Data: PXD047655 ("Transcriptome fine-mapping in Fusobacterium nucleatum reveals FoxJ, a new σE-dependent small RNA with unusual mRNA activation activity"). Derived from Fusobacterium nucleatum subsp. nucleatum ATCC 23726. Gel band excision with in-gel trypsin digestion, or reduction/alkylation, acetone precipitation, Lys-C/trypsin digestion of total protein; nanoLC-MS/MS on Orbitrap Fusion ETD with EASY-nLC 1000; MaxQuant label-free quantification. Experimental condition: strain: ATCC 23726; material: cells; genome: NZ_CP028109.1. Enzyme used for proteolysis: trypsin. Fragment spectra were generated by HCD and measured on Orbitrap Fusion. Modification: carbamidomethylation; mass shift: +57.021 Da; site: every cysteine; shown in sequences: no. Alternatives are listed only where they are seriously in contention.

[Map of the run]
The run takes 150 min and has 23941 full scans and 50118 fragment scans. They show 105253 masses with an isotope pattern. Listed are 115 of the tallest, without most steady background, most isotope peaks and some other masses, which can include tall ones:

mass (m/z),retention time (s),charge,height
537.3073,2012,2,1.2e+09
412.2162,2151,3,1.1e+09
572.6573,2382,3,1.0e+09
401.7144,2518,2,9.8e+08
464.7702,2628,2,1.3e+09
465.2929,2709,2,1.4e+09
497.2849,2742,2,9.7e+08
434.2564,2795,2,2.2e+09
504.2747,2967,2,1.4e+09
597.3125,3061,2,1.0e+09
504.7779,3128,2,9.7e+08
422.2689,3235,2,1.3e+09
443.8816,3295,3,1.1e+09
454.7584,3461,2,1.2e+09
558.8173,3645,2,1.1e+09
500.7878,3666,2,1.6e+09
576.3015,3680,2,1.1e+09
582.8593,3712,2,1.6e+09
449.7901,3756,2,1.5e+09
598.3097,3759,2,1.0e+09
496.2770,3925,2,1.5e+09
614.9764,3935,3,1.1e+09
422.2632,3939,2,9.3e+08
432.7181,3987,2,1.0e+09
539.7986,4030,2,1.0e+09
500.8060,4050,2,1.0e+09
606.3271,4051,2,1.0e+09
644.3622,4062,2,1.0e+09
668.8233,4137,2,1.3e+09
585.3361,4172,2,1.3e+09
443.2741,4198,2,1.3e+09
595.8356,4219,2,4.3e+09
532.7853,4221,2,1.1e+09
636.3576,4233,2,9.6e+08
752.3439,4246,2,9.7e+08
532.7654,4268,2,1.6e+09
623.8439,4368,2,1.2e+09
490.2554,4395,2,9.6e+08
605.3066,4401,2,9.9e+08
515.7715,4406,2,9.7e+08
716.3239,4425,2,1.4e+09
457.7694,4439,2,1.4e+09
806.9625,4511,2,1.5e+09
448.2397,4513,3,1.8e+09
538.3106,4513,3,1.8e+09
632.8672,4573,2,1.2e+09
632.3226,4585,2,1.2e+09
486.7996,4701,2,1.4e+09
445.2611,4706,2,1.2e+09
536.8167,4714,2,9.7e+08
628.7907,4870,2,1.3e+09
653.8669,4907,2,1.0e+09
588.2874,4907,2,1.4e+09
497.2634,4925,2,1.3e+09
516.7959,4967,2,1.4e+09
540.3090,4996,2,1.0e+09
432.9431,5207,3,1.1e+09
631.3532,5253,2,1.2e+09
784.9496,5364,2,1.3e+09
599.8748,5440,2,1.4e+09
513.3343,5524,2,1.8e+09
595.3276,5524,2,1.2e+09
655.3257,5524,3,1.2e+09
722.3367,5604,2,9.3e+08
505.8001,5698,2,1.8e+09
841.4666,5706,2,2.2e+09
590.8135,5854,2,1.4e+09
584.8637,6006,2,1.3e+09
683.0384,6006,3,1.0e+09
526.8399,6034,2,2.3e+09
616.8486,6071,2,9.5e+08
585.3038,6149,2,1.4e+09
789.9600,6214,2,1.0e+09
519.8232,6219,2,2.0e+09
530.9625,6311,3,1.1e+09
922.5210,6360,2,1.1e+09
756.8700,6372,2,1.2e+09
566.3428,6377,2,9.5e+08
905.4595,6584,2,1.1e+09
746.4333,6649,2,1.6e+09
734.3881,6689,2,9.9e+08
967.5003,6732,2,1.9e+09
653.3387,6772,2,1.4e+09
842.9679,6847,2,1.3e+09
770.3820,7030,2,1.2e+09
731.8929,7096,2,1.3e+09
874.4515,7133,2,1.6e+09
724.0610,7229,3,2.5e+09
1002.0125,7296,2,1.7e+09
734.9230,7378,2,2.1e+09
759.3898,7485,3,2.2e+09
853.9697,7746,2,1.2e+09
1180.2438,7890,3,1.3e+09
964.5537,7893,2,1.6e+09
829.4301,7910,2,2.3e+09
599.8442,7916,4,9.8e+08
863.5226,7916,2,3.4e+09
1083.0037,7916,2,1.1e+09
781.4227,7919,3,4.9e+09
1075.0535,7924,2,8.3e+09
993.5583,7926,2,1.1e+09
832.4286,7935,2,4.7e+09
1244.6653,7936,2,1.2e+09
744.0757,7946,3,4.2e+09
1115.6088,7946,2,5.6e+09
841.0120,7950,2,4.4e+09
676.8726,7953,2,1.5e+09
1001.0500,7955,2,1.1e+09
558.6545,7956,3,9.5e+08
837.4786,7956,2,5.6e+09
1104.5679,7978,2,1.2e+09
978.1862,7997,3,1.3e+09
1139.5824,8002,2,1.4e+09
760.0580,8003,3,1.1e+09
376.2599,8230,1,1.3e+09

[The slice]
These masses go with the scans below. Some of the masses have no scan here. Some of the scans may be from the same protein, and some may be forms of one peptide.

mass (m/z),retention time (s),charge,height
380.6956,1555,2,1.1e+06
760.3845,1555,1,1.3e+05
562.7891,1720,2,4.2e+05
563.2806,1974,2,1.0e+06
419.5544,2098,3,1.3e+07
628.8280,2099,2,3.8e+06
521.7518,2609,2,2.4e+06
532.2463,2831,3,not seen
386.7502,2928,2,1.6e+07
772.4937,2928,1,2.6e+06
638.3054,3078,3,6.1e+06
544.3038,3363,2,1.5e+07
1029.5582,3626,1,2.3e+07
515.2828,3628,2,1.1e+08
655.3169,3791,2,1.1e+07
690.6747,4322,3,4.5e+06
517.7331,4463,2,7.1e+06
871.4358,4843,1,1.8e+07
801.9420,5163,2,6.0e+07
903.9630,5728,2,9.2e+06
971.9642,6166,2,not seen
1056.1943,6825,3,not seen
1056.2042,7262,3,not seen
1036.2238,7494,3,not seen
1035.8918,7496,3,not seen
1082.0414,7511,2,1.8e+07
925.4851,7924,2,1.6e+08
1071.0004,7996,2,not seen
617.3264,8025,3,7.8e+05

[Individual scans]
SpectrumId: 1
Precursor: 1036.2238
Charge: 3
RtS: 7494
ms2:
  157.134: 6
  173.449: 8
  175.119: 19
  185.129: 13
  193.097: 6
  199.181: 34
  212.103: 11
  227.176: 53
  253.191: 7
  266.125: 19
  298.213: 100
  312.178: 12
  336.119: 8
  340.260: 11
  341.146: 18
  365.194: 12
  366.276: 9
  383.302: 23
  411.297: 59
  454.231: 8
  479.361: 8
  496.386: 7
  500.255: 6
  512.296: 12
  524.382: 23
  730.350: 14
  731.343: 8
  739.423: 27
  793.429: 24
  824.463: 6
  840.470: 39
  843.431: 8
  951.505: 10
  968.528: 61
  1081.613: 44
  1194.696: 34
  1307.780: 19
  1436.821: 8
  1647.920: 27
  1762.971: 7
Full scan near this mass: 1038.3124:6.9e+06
Best hit: IIALLLGNYDEENPNELLIQTGGLSLHR isolated at M+1
Probability correct: 65%
Alternatives: IIALLLGNYDEEN(deam)PNELLIQTGGLSLHR - 15%; IIALLLGN(deam)YDEENPNELLIQTGGLSLHR - 10%
From: Ankyrin repeat protein (HMPREF0397_0783, D5RC48)
Marked peaks, assuming the first: 157.134 = int. IA-CO, 175.119 = y1+, 185.129 = int. IA, 199.181 = a2+, 212.103 = int. NP, 227.176 = b2+, 298.213 = b3+, 312.178 = y2+, 340.260 = int. LLL, 341.146 = int. ENP, 383.302 = a4+, 411.297 = b4+, 454.231 = int. PNEL, 496.386 = a5+, 512.296 = y4+, 524.382 = b5+, 739.423 = y7+, 824.463 = y15++, 840.470 = y8+, 951.505 = y9-NH3+, 968.528 = y9+, 1081.613 = y10+, 1194.696 = y11+, 1307.780 = y12+, 1436.821 = y13+, 1647.920 = y15+

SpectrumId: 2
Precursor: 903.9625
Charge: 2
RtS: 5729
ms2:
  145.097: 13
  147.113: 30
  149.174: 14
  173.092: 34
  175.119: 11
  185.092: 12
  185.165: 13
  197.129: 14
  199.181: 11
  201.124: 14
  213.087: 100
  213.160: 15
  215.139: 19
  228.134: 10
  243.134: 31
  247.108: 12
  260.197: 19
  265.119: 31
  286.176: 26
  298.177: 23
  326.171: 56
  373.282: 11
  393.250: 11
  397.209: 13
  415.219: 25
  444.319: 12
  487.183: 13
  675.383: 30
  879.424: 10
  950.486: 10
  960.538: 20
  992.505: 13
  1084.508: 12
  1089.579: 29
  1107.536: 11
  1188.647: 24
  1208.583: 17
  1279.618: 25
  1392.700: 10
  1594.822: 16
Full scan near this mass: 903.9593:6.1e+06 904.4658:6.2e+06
Best hit: TALEIATDLNNEEFVK
Probability correct: 99%
From: Ankyrin repeat protein (HMPREF0397_0783, D5RC48)
Marked peaks: 145.097 = a2+, 147.113 = y1+, 173.092 = b2+, 286.176 = b3+, 393.250 = y3+, 397.209 = b4-H2O+, 415.219 = b4+, 487.183 = int. NNEE, 879.424 = y7+, 992.505 = y8+, 1107.536 = y9+, 1208.583 = y10+, 1279.618 = y11+, 1392.700 = y12+
Further peaks fit a co-eluting peptide: EYPDIVESSDNLAIIK/2 at m/z 903.46, with 260.197 = y2+, 373.282 = y3+, 444.319 = y4+, 960.538 = y9+, 1089.579 = y10+, 1188.647 = y11+

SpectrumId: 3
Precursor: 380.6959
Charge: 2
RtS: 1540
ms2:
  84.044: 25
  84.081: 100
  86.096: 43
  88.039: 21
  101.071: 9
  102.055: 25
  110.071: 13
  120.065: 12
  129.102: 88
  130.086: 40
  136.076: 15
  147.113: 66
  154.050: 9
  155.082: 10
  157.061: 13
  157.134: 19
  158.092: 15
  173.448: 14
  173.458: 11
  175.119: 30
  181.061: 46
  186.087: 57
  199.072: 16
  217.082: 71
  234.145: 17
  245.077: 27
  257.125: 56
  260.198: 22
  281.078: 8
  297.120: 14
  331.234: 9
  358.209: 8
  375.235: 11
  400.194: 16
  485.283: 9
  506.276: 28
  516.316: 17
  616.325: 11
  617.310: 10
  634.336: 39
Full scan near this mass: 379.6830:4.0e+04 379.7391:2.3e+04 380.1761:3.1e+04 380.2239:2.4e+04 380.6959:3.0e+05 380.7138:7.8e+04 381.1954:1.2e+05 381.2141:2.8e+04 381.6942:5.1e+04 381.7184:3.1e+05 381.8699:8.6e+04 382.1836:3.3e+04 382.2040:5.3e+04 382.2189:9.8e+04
Best hit: DEANAIK
Probability correct: 90%
From: Large ribosomal subunit protein bL12 (rplL, Q8RHI5)
Marked peaks: 84.044 = Imm-E-H2O, 84.081 = Imm-K-NH3, 86.096 = Imm-L/I, 88.039 = a1+, 102.055 = Imm-E, 129.102 = y1-H2O+, 130.086 = y1-NH3+, 147.113 = y1+, 217.082 = a2+, 245.077 = b2+, 257.125 = int. ANA, 260.198 = y2+, 331.234 = y3+, 516.316 = y5+

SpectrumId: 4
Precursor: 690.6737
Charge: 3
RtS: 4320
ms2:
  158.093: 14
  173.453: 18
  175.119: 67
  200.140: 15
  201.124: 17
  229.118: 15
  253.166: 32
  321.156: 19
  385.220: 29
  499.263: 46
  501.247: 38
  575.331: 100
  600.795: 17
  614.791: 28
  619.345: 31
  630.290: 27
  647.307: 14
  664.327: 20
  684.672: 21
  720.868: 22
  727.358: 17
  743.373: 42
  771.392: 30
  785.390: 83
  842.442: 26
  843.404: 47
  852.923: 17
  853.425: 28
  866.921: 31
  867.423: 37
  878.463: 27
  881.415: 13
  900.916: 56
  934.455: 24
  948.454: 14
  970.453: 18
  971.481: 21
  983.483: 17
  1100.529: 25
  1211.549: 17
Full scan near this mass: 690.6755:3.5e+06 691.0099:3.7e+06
Best hit: LRDNPMSREEVLEYYR
Probability correct: 99%
From: Ankyrin repeat protein (HMPREF0397_0783, D5RC48)
Marked peaks: 158.093 = y1-NH3+, 175.119 = y1+, 201.124 = int. EV-CO, 229.118 = int. EV, 253.166 = b2-NH3+, 321.156 = y2-NH3+, 385.220 = b3+, 499.263 = b4+, 501.247 = y3+, 614.791 = b10++, 630.290 = y4+, 664.327 = b11++, 684.672 = parent-H2O+++, 720.868 = b12++, 727.358 = b6+, 743.373 = y5+, 785.390 = b13++, 842.442 = y6+, 843.404 = y13++, 866.921 = b14++, 867.423 = b14++ isotope, 900.916 = y14++, 948.454 = b15++, 970.453 = y15-NH3++, 971.481 = y7+, 1100.529 = y8+, 1211.549 = b10-NH3+

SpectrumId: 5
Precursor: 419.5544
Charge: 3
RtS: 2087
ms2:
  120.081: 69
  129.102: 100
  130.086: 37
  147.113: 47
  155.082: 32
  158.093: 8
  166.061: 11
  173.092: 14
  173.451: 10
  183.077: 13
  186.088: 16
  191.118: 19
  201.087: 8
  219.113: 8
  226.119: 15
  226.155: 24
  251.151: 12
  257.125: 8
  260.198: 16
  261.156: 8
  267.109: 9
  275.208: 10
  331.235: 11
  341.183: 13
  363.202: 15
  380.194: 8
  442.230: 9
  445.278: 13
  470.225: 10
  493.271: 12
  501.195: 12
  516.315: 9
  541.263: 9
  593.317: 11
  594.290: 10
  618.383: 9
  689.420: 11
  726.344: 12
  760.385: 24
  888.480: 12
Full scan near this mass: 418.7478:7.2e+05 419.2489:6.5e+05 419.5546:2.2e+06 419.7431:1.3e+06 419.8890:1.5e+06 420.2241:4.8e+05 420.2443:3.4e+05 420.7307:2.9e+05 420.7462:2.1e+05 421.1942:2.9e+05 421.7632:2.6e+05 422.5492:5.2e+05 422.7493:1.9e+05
Against scan 3, the neutral mass is about 496.26 Da heavier. Recurring here: scan 3's y1+, y2+, y3+ and y5+.
Best hit: EAAPKDEANAIK
Probability correct: 99%
From: Large ribosomal subunit protein bL12 (rplL, Q8RHI5)
Marked peaks: 129.102 = y1-H2O+, 130.086 = y1-NH3+, 147.113 = y1+, 173.092 = a2+, 183.077 = b2-H2O+, 201.087 = b2+, 257.125 = int. ANA, 260.198 = y2+, 331.235 = y3+, 341.183 = int. PKD, 445.278 = y4+, 470.225 = int. PKDE, 493.271 = y9++, 516.315 = y5+, 541.263 = int. PKDEA, 594.290 = b6-H2O+, 760.385 = y7+, 888.480 = y8+

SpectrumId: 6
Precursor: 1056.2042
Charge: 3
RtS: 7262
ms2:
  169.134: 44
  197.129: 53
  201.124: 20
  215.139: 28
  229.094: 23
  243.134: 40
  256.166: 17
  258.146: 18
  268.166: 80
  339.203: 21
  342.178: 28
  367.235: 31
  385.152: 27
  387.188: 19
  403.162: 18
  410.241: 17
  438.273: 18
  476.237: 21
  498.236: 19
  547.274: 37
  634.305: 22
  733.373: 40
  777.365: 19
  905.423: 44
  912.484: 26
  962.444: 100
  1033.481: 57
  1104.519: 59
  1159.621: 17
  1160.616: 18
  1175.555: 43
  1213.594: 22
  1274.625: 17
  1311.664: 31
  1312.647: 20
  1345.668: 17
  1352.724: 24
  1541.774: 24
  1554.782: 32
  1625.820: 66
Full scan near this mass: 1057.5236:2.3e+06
Best hit: ELVSALEEHFGVTAAAPVAVAAAGGATEAAEEK
Probability correct: 90%
From: Large ribosomal subunit protein bL12 (rplL, Q8RHI5)
Marked peaks: 169.134 = int. PV-CO, 197.129 = int. PV, 201.124 = int. VT, 215.139 = a2+, 243.134 = b2+, 258.146 = y2-H2O+, 268.166 = int. APV, 339.203 = int. AAPV, 367.235 = int. PVAV, 387.188 = y3-H2O+, 438.273 = int. PVAVA, 476.237 = y4+, 547.274 = y5+, 733.373 = b14-H2O++, 777.365 = y7+, 905.423 = y9+, 962.444 = y10+, 1033.481 = y11+, 1104.519 = y12+, 1175.555 = y13+, 1274.625 = y14+, 1311.664 = b12+, 1345.668 = y15+, 1541.774 = y17+, 1554.782 = b15+, 1625.820 = b16+

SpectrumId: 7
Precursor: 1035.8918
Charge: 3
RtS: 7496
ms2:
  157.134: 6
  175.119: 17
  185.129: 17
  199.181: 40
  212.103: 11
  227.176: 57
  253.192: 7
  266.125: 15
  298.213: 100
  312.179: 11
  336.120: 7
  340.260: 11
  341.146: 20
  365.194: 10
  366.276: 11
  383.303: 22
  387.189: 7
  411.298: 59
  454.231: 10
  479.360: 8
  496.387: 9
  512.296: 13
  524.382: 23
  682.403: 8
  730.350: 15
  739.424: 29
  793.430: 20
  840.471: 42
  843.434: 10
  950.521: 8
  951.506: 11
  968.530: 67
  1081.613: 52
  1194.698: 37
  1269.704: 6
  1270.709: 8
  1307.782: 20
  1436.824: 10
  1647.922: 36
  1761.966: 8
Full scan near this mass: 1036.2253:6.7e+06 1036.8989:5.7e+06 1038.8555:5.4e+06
Best hit: IIALLLGNYDEENPNELLIQTGGLSLHR
Probability correct: 99%
From: Ankyrin repeat protein (HMPREF0397_0783, D5RC48)
Marked peaks: 157.134 = int. IA-CO, 175.119 = y1+, 185.129 = int. IA, 199.181 = a2+, 212.103 = int. NP, 227.176 = b2+, 298.213 = b3+, 312.179 = y2+, 340.260 = int. LLL, 341.146 = int. ENP, 383.303 = a4+, 411.298 = b4+, 454.231 = int. PNEL, 496.387 = a5+, 512.296 = y4+, 524.382 = b5+, 682.403 = y6+, 739.424 = y7+, 840.471 = y8+, 950.521 = y9-H2O+, 951.506 = y9-NH3+, 968.530 = y9+, 1081.613 = y10+, 1194.698 = y11+, 1307.782 = y12+, 1436.824 = y13+, 1647.922 = y15+, 1761.966 = y16+

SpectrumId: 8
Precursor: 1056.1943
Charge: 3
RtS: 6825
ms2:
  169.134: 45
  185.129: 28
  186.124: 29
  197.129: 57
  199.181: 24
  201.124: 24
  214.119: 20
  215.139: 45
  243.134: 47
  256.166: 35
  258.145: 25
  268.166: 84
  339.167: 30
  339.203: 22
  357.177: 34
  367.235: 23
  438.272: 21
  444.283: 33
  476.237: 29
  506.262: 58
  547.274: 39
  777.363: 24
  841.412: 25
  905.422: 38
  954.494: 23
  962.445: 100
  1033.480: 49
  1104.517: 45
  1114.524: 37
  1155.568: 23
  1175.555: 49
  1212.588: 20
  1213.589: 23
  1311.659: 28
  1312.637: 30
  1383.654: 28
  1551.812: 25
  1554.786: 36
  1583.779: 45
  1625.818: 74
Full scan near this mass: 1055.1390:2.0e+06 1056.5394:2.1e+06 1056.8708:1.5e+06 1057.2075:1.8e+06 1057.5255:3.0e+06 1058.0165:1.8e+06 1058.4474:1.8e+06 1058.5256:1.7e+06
Same precursor as scan 6, but 7 min earlier. The peaks in common include that scan's y4+, y5+, y7+, y9+, y10+, y11+, y12+ and y13+.
Best hit: ELVSALEEHFGVTAAAPVAVAAAGGATEAAEEK
Probability correct: 90%
From: Large ribosomal subunit protein bL12 (rplL, Q8RHI5)
Marked peaks: 169.134 = int. PV-CO, 185.129 = int. AL, 197.129 = int. PV, 201.124 = int. VT, 214.119 = int. AAA, 215.139 = a2+, 243.134 = b2+, 258.145 = y2-H2O+, 268.166 = int. APV, 339.203 = int. AAPV, 367.235 = int. PVAV, 438.272 = int. PVAVA, 476.237 = y4+, 547.274 = y5+, 777.363 = y7+, 905.422 = y9+, 962.445 = y10+, 1033.480 = y11+, 1104.517 = y12+, 1155.568 = b10+, 1175.555 = y13+, 1212.588 = b11+, 1213.589 = b11+ isotope, 1311.659 = b12+, 1554.786 = b15+, 1625.818 = b16+

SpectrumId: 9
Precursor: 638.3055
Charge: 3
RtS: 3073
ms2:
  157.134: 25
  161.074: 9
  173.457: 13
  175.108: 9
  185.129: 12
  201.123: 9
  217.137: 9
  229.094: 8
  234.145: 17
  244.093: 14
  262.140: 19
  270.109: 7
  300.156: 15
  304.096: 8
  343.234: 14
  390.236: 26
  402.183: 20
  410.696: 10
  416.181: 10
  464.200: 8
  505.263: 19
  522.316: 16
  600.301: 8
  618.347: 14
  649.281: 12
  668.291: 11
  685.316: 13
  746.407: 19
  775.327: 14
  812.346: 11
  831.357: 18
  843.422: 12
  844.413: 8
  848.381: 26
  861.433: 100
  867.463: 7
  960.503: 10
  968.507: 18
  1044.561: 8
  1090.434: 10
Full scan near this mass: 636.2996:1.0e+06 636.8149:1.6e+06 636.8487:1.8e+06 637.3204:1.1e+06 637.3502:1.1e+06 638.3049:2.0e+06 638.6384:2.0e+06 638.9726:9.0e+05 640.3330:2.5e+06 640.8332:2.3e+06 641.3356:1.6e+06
Best hit: GMDANIENSEAEKPLHR isolated at M+2
Probability correct: 40%
Alternatives: GMDAN(deam)IENSEAEKPLHR isolated at M+1 - 5%; GMDANIEN(deam)SEAEKPLHR isolated at M+1 - 5%
The extra dalton could be deamidation or an isotope peak.
From: Ankyrin repeat protein (HMPREF0397_0783, D5RC48), if the peptide is right
Marked peaks, assuming the first: 161.074 = a2+, 304.096 = b3+, 390.236 = y6++, 522.316 = y4+

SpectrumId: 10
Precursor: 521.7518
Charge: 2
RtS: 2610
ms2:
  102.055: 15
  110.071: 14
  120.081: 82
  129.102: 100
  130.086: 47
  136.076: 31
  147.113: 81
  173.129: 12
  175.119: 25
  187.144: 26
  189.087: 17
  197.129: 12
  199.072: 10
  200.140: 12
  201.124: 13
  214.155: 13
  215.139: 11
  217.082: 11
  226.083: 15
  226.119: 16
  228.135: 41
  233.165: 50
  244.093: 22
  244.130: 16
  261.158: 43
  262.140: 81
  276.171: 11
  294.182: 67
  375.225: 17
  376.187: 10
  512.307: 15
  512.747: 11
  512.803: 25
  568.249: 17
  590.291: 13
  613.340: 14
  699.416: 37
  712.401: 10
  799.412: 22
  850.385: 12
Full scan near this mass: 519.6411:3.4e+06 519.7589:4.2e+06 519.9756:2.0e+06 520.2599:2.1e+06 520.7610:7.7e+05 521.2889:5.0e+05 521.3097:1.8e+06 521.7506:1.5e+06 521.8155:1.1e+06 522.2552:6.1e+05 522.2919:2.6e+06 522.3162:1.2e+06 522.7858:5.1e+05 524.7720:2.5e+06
Best hit: ENADRYFK
Probability correct: 99%
From: Ankyrin repeat protein (HMPREF0397_0783, D5RC48)
Marked peaks: 102.055 = a1+, 120.081 = Imm-F, 129.102 = y1-H2O+, 130.086 = y1-NH3+, 136.076 = Imm-Y, 147.113 = y1+, 226.083 = b2-H2O+, 244.093 = b2+, 276.171 = y2-H2O+, 294.182 = y2+, 512.747 = parent-H2O++, 568.249 = b5-H2O+, 799.412 = y6+

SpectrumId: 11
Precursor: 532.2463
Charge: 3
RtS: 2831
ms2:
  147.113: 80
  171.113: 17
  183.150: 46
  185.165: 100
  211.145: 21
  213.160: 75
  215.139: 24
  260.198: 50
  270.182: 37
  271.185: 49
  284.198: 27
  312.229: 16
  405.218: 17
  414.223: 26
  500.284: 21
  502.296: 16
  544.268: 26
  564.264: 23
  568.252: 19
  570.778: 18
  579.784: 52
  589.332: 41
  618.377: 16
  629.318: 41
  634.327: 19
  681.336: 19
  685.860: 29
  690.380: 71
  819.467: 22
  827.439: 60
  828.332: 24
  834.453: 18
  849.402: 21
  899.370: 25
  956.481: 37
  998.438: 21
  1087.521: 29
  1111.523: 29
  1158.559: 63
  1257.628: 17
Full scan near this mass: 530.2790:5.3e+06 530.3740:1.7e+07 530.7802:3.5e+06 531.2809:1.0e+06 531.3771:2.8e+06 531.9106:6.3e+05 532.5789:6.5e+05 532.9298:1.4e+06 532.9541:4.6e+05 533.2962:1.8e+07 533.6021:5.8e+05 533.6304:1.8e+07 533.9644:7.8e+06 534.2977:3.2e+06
Best hit: NNDDETATDMAIKR isolated at M+1
Probability correct: 60%
From: Ankyrin repeat protein (HMPREF0397_0783, D5RC48), if the peptide is right
Marked peaks: 618.377 = y5+, 834.453 = y7+

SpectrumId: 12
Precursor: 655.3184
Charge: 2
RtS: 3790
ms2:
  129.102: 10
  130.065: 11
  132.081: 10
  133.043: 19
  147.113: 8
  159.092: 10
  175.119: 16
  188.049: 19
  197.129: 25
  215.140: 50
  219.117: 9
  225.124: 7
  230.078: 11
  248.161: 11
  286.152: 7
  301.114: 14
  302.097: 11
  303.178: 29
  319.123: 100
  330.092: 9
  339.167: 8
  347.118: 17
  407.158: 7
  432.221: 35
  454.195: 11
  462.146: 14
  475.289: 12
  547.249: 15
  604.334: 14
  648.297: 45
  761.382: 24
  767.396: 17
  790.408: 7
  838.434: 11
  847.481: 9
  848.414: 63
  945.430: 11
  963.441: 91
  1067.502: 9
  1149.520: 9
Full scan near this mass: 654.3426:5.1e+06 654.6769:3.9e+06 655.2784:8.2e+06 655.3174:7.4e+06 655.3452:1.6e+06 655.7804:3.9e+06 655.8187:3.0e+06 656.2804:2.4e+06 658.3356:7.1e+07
Best hit: EINDAYENLTK
Probability correct: 99%
From: DnaJ domain protein (HMPREF0397_1242, D5RDF7)
Marked peaks: 129.102 = y1-H2O+, 147.113 = y1+, 215.140 = a2+, 225.124 = b2-H2O+, 248.161 = y2+, 339.167 = b3-H2O+, 454.195 = b4-H2O+, 475.289 = y4+, 604.334 = y5+, 767.396 = y6+, 838.434 = y7+, 1067.502 = y9+
Further peaks fit a co-eluting peptide: CWDSLTDEQR/2 at m/z 655.28, with 175.119 = y1+, 303.178 = y2+, 347.118 = b2+, 432.221 = y3+, 462.146 = b3+, 547.249 = y4+, 648.297 = y5+, 761.382 = y6+, 848.414 = y7+, 963.441 = y8+, 1149.520 = y9+

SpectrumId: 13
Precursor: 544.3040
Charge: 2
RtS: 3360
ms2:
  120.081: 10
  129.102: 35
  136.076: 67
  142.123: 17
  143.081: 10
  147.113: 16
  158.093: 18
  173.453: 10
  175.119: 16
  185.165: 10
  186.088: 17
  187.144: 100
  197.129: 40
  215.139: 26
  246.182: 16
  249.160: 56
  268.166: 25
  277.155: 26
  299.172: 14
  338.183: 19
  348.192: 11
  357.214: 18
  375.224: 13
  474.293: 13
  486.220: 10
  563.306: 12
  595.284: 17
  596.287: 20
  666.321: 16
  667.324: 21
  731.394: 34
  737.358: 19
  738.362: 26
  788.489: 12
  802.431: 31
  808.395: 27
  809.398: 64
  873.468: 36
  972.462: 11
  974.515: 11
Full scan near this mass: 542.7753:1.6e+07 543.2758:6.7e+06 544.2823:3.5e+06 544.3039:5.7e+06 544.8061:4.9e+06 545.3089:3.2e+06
Best hit: LTAAGAEVEVK
Probability correct: 99%
From: Large ribosomal subunit protein bL12 (rplL, Q8RHI5)
Marked peaks: 129.102 = y1-H2O+, 147.113 = y1+, 187.144 = a2+, 197.129 = b2-H2O+, 215.139 = b2+, 246.182 = y2+, 268.166 = b3-H2O+, 357.214 = b4+, 375.224 = y3+, 474.293 = y4+, 731.394 = y7+, 802.431 = y8+, 873.468 = y9+, 974.515 = y10+

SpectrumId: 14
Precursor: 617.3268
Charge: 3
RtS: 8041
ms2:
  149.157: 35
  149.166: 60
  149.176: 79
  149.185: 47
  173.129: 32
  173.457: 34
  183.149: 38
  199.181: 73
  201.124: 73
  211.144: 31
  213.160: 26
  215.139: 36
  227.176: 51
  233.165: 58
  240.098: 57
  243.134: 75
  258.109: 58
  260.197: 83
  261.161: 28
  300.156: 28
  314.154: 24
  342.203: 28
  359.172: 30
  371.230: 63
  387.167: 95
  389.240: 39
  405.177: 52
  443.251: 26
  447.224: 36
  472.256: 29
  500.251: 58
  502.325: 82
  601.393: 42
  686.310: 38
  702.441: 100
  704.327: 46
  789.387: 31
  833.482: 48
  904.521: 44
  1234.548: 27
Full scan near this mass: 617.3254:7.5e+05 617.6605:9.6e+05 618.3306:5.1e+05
Best hit: EQFIADLEAMTVLELK
Probability correct: 99%
From: Large ribosomal subunit protein bL12 (rplL, Q8RHI5)
Marked peaks: 173.129 = int. TV-CO, 201.124 = int. TV, 213.160 = int. VL, 215.139 = int. LE-CO, 233.165 = int. FI-CO, 240.098 = b2-H2O+, 243.134 = int. LE, 258.109 = b2+, 260.197 = y2+, 261.161 = int. FI, 300.156 = int. IAD, 342.203 = int. VLE, 371.230 = y3-H2O+, 387.167 = b3-H2O+, 389.240 = y3+, 405.177 = b3+, 443.251 = int. TVLE, 447.224 = int. FIAD, 500.251 = b4-H2O+, 502.325 = y4+, 601.393 = y5+, 686.310 = b6-H2O+, 702.441 = y6+, 704.327 = b6+, 833.482 = y7+, 904.521 = y8+

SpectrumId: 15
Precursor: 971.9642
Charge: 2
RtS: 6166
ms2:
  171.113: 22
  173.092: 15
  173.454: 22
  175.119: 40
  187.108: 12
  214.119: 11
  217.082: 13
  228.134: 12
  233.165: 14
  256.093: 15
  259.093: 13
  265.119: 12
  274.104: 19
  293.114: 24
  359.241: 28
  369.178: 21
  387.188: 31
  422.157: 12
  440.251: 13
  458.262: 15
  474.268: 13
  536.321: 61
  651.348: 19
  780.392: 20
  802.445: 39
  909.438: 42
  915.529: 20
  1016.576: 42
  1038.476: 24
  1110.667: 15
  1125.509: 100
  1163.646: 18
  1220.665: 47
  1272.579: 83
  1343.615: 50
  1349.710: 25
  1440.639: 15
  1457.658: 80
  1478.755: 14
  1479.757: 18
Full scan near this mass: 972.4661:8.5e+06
Best hit: LGTDVNAFSEEEDTLFR
Probability correct: 90%
From: Ankyrin repeat protein (HMPREF0397_0783, D5RC48)
Marked peaks: 171.113 = b2+, 175.119 = y1+, 214.119 = int. VN, 217.082 = int. TD, 256.093 = int. GTD-H2O, 259.093 = int. EE, 274.104 = int. GTD, 369.178 = b4-H2O+, 387.188 = b4+, 536.321 = y4+, 651.348 = y5+, 780.392 = y6+, 909.438 = y7+, 1038.476 = y8+, 1125.509 = y9+, 1272.579 = y10+, 1343.615 = y11+, 1440.639 = y12-NH3+, 1457.658 = y12+

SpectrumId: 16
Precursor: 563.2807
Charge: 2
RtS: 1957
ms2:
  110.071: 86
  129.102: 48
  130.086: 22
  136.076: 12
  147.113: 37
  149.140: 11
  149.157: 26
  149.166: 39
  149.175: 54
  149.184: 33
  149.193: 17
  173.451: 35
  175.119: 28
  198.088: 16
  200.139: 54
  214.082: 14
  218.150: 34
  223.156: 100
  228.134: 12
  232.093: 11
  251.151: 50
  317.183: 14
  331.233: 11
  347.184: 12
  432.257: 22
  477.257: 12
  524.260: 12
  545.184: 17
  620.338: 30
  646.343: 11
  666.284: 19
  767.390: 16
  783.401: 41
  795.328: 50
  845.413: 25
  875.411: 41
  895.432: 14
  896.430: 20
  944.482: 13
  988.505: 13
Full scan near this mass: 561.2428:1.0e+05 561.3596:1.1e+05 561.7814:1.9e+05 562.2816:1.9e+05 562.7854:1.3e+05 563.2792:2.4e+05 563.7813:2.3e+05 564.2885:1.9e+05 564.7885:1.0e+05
Best hit: HINN(deam)GEEIAK
Probability correct: 95%
Alternatives: HIN(deam)NGEEIAK - 5%
Too few site-determining ions to place the modification firmly.
From: Ankyrin repeat protein (HMPREF0397_0783, D5RC48)
Marked peaks, assuming the first: 110.071 = Imm-H, 129.102 = y1-H2O+, 130.086 = y1-NH3+, 147.113 = y1+, 200.139 = y2-H2O+, 218.150 = y2+, 223.156 = a2+, 228.134 = int. IN, 251.151 = b2+, 331.233 = y3+, 347.184 = b3-H2O+, 646.343 = y6+, 666.284 = b6+, 795.328 = b7+, 875.411 = y8+, 988.505 = y9+

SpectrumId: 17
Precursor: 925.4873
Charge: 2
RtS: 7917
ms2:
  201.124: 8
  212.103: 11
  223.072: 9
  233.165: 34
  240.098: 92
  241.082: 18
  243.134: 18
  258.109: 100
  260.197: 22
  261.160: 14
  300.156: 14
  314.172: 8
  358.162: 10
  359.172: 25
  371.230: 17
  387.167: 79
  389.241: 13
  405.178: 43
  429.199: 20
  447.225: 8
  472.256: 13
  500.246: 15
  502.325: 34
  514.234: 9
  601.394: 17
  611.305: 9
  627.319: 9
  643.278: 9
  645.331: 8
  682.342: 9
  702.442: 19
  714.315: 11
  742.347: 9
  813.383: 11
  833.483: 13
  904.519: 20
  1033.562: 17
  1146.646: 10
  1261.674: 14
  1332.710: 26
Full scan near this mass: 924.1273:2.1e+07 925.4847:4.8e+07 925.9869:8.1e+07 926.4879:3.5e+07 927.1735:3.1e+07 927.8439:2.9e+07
The same neutral mass as scan 14, at another charge, but 2 min earlier. Shared peaks include that scan's b3+, y2+, y3+, y4+, y5+, y6+, y7+ and y8+.
Best hit: EQFIADLEAMTVLELK
Probability correct: 99%
From: Large ribosomal subunit protein bL12 (rplL, Q8RHI5)
Marked peaks: 201.124 = int. TV, 233.165 = int. FI-CO, 240.098 = b2-H2O+, 241.082 = b2-NH3+, 243.134 = int. LE, 258.109 = b2+, 260.197 = y2+, 261.160 = int. FI, 300.156 = int. IAD, 314.172 = int. LEA, 358.162 = int. DLE, 371.230 = y3-H2O+, 387.167 = b3-H2O+, 389.241 = y3+, 405.178 = b3+, 429.199 = int. ADLE, 447.225 = int. FIAD, 502.325 = y4+, 601.394 = y5+, 702.442 = y6+, 833.483 = y7+, 904.519 = y8+, 1033.562 = y9+, 1146.646 = y10+, 1261.674 = y11+, 1332.710 = y12+

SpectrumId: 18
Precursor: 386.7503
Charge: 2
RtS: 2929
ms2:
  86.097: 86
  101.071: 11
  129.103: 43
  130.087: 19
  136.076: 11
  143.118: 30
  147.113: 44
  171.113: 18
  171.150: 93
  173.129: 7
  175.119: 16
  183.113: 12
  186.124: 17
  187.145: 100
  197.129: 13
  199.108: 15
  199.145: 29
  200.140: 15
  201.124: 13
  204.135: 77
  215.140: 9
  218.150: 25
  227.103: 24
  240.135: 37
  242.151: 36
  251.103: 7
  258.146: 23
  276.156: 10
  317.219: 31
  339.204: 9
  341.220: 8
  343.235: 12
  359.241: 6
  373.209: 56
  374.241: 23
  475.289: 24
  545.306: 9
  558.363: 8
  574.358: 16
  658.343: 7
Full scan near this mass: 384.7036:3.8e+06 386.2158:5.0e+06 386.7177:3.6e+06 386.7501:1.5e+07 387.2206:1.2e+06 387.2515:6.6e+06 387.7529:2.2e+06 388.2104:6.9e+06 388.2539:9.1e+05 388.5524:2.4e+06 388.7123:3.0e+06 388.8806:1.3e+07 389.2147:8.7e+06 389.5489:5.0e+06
Best hit: VVVTGIGK
Probability correct: 90%
From: Sugar isomerase, KpsF/GutQ family (kdsD, D5REE4)
Marked peaks: 86.097 = Imm-L/I, 129.103 = y1-H2O+, 130.087 = y1-NH3+, 143.118 = int. GI-CO, 147.113 = y1+, 171.113 = int. GI, 171.150 = a2+, 173.129 = int. VT-CO, 183.113 = int. VT-H2O, 186.124 = y2-H2O+, 199.145 = b2+, 201.124 = int. VT, 204.135 = y2+, 240.135 = int. VTG-H2O, 258.146 = int. VTG, 317.219 = y3+, 374.241 = y4+, 475.289 = y5+, 574.358 = y6+

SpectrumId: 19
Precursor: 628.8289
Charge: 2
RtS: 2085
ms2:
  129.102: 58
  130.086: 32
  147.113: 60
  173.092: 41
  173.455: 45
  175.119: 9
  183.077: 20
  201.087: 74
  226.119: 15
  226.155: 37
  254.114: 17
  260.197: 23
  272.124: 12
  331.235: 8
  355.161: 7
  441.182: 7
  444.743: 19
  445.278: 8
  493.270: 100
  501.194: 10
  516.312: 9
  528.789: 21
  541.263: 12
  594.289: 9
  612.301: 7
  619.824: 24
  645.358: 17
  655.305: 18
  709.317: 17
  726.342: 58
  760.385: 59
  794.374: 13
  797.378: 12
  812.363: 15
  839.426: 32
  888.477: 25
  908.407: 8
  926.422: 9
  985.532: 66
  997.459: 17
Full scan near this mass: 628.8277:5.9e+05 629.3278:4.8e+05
The same neutral mass as scan 5, at another charge and at about the same time. Shared peaks include scan 5's y1+, y2+, y3+, y4+, y5+, y7+, y8+ and y9++.
Best hit: EAAPKDEANAIK
Probability correct: 99%
From: Large ribosomal subunit protein bL12 (rplL, Q8RHI5)
Marked peaks: 129.102 = y1-H2O+, 130.086 = y1-NH3+, 147.113 = y1+, 173.092 = a2+, 183.077 = b2-H2O+, 201.087 = b2+, 226.155 = int. PK, 254.114 = b3-H2O+, 260.197 = y2+, 272.124 = b3+, 331.235 = y3+, 444.743 = y8++, 445.278 = y4+, 493.270 = y9++, 516.312 = y5+, 528.789 = y10++, 541.263 = int. PKDEA, 594.289 = b6-H2O+, 612.301 = b6+, 619.824 = parent-H2O++, 645.358 = y6+, 655.305 = int. PKDEAN, 760.385 = y7+, 794.374 = b8-H2O+, 888.477 = y8+, 908.407 = b9-H2O+, 926.422 = b9+, 985.532 = y9+, 997.459 = b10+

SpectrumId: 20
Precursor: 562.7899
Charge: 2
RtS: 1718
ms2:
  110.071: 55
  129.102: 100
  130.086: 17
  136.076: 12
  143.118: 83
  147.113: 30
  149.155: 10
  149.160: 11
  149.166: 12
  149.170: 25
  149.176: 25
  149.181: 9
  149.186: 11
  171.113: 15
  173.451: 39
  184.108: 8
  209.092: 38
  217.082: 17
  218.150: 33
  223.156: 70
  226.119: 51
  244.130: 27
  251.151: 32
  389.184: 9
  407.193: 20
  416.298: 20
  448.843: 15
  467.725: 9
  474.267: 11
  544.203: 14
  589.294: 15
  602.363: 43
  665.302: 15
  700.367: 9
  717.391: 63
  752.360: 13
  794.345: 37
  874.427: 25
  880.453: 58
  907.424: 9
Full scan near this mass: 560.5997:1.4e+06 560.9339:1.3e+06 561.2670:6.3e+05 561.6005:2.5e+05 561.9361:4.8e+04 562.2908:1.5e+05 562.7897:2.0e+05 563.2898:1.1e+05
Compared with scan 16, the neutral mass is about 0.98 Da lighter. Recurring here: that scan's b2+, y1+ and y2+. Shifted by that mass: that scan's b6+ to 665.302, b7+ to 794.345, y8+ to 874.427.
Best hit: HINNGEEIAK
Probability correct: 99%
From: Ankyrin repeat protein (HMPREF0397_0783, D5RC48)
Marked peaks: 110.071 = Imm-H, 129.102 = y1-H2O+, 130.086 = y1-NH3+, 147.113 = y1+, 218.150 = y2+, 223.156 = a2+, 251.151 = b2+, 665.302 = b6+, 794.345 = b7+, 874.427 = y8+, 907.424 = b8+

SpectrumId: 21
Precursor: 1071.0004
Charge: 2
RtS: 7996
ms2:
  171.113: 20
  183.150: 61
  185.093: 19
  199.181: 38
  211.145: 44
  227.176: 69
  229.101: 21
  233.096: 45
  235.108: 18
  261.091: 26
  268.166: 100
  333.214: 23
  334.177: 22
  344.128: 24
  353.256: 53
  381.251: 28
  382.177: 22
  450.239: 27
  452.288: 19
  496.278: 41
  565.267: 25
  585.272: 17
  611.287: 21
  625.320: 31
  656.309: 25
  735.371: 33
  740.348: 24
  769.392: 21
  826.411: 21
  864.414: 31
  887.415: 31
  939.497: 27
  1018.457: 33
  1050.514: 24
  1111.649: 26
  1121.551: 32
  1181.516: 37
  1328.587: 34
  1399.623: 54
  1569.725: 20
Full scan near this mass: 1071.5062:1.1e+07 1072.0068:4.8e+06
Best hit: EMTPLGIAFYMFDEYSVK
Probability correct: 99%
From: Ankyrin repeat protein (HMPREF0397_0783, D5RC48)
Marked peaks: 233.096 = a2+, 261.091 = b2+, 268.166 = int. PLG, 333.214 = y3+, 344.128 = b3-H2O+, 381.251 = int. PLGI, 382.177 = int. AFY, 452.288 = int. PLGIA, 496.278 = y4+, 611.287 = b6-H2O+, 625.320 = y5+, 740.348 = y6+, 887.415 = y7+, 1018.457 = y8+, 1181.516 = y9+, 1328.587 = y10+, 1399.623 = y11+, 1569.725 = y13+

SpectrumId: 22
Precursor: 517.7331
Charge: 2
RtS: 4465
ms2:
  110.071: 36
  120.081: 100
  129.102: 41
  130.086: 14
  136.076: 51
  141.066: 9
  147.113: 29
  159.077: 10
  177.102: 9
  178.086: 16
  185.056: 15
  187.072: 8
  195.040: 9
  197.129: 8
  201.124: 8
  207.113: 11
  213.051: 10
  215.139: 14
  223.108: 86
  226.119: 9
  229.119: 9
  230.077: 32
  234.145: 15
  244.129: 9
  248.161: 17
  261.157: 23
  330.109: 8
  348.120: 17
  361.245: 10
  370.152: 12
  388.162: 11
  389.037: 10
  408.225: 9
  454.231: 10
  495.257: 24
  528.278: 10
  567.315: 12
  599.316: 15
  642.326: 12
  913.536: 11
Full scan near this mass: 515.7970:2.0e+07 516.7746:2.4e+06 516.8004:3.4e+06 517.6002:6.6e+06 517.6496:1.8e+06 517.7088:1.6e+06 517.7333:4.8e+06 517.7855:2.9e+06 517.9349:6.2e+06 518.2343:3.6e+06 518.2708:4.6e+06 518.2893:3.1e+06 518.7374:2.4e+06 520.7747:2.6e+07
Best hit: DNYFSFNK
Probability correct: 99%
From: Ankyrin repeat protein (HMPREF0397_0783, D5RC48)
Marked peaks: 120.081 = Imm-F, 129.102 = y1-H2O+, 130.086 = y1-NH3+, 136.076 = Imm-Y, 147.113 = y1+, 213.051 = b2-NH3+, 230.077 = b2+, 244.129 = y2-NH3+, 261.157 = y2+, 408.225 = y3+, 495.257 = y4+, 642.326 = y5+

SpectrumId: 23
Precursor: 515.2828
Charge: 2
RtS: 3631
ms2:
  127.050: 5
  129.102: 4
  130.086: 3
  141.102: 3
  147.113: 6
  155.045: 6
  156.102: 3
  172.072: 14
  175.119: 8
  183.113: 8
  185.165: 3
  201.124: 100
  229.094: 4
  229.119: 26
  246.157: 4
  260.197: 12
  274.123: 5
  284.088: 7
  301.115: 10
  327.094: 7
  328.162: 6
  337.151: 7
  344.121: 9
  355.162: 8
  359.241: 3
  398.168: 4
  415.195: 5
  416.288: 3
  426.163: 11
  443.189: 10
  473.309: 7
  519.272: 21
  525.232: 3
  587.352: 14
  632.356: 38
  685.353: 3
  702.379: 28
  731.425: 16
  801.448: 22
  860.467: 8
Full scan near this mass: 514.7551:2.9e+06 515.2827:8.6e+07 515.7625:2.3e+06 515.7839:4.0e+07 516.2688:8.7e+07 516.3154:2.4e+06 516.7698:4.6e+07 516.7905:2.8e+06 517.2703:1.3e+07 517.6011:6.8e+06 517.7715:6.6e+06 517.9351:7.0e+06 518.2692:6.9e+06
Best hit: DLVDNGGVIK
Probability correct: 99%
From: Large ribosomal subunit protein bL12 (rplL, Q8RHI5)
Marked peaks: 129.102 = y1-H2O+, 130.086 = y1-NH3+, 147.113 = y1+, 201.124 = a2+, 229.094 = int. NGG, 229.119 = b2+, 260.197 = y2+, 328.162 = int. NGGV, 344.121 = int. DNGG, 416.288 = y4+, 473.309 = y5+, 587.352 = y6+, 685.353 = y7-NH3+, 702.379 = y7+, 801.448 = y8+
Further peaks fit a co-eluting peptide: GNEVICIAR/2 at m/z 516.27, with 172.072 = b2+, 175.119 = y1+, 246.157 = y2+, 301.115 = b3+, 359.241 = y3+, 519.272 = y4+, 632.356 = y5+, 731.425 = y6+, 860.467 = y7+

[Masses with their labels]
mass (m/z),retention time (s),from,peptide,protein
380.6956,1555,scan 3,DEANAIK,rplL
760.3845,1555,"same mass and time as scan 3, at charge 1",DEANAIK,rplL
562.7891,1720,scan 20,HINNGEEIAK,Ankyrin repeat protein (D5RC48)
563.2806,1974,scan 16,HINN(deam)GEEIAK (site uncertain),Ankyrin repeat protein (D5RC48)
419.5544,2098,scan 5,EAAPKDEANAIK,rplL
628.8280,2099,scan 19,EAAPKDEANAIK,rplL
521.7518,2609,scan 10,ENADRYFK,Ankyrin repeat protein (D5RC48)
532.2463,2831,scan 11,NNDDETATDMAIKR isolated at M+1 (uncertain),"Ankyrin repeat protein (D5RC48), if the peptide is right"
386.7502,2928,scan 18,VVVTGIGK,kdsD
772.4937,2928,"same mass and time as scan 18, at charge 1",VVVTGIGK,kdsD
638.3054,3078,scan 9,GMDANIENSEAEKPLHR isolated at M+2 (only a guess),"Ankyrin repeat protein (D5RC48), if the peptide is right"
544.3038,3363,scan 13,LTAAGAEVEVK,rplL
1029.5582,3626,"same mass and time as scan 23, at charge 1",DLVDNGGVIK,rplL
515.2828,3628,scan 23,DLVDNGGVIK,rplL
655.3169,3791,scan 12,EINDAYENLTK,DnaJ domain protein (D5RDF7)
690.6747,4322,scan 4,LRDNPMSREEVLEYYR,Ankyrin repeat protein (D5RC48)
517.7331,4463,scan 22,DNYFSFNK,Ankyrin repeat protein (D5RC48)
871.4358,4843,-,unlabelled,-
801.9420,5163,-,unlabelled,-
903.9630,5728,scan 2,TALEIATDLNNEEFVK,Ankyrin repeat protein (D5RC48)
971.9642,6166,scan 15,LGTDVNAFSEEEDTLFR,Ankyrin repeat protein (D5RC48)
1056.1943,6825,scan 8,ELVSALEEHFGVTAAAPVAVAAAGGATEAAEEK,rplL
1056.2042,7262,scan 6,ELVSALEEHFGVTAAAPVAVAAAGGATEAAEEK,rplL
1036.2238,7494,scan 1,IIALLLGNYDEENPNELLIQTGGLSLHR isolated at M+1 (modification uncertain),Ankyrin repeat protein (D5RC48)
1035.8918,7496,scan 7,IIALLLGNYDEENPNELLIQTGGLSLHR,Ankyrin repeat protein (D5RC48)
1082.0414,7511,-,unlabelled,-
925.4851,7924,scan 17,EQFIADLEAMTVLELK,rplL
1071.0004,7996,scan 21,EMTPLGIAFYMFDEYSVK,Ankyrin repeat protein (D5RC48)
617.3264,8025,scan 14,EQFIADLEAMTVLELK,rplL

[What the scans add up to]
- Scans 1, 2, 4, 7, 10, 15, 16, 20, 21 and 22: 8 peptides of Ankyrin repeat protein (HMPREF0397_0783, D5RC48). These scans cover residues 13-28, 85-94, 163-170, 204-231, 247-281, 310-317 and 463-478 of its 484 residues. Scans 9 and 11 may belong here too.
- Scans 3, 5, 6, 8, 13, 14, 17, 19 and 23: 6 peptides of Large ribosomal subunit protein bL12 (rplL, Q8RHI5). These scans cover residues 6-54, 88-109 and 112-122 of its 122 residues.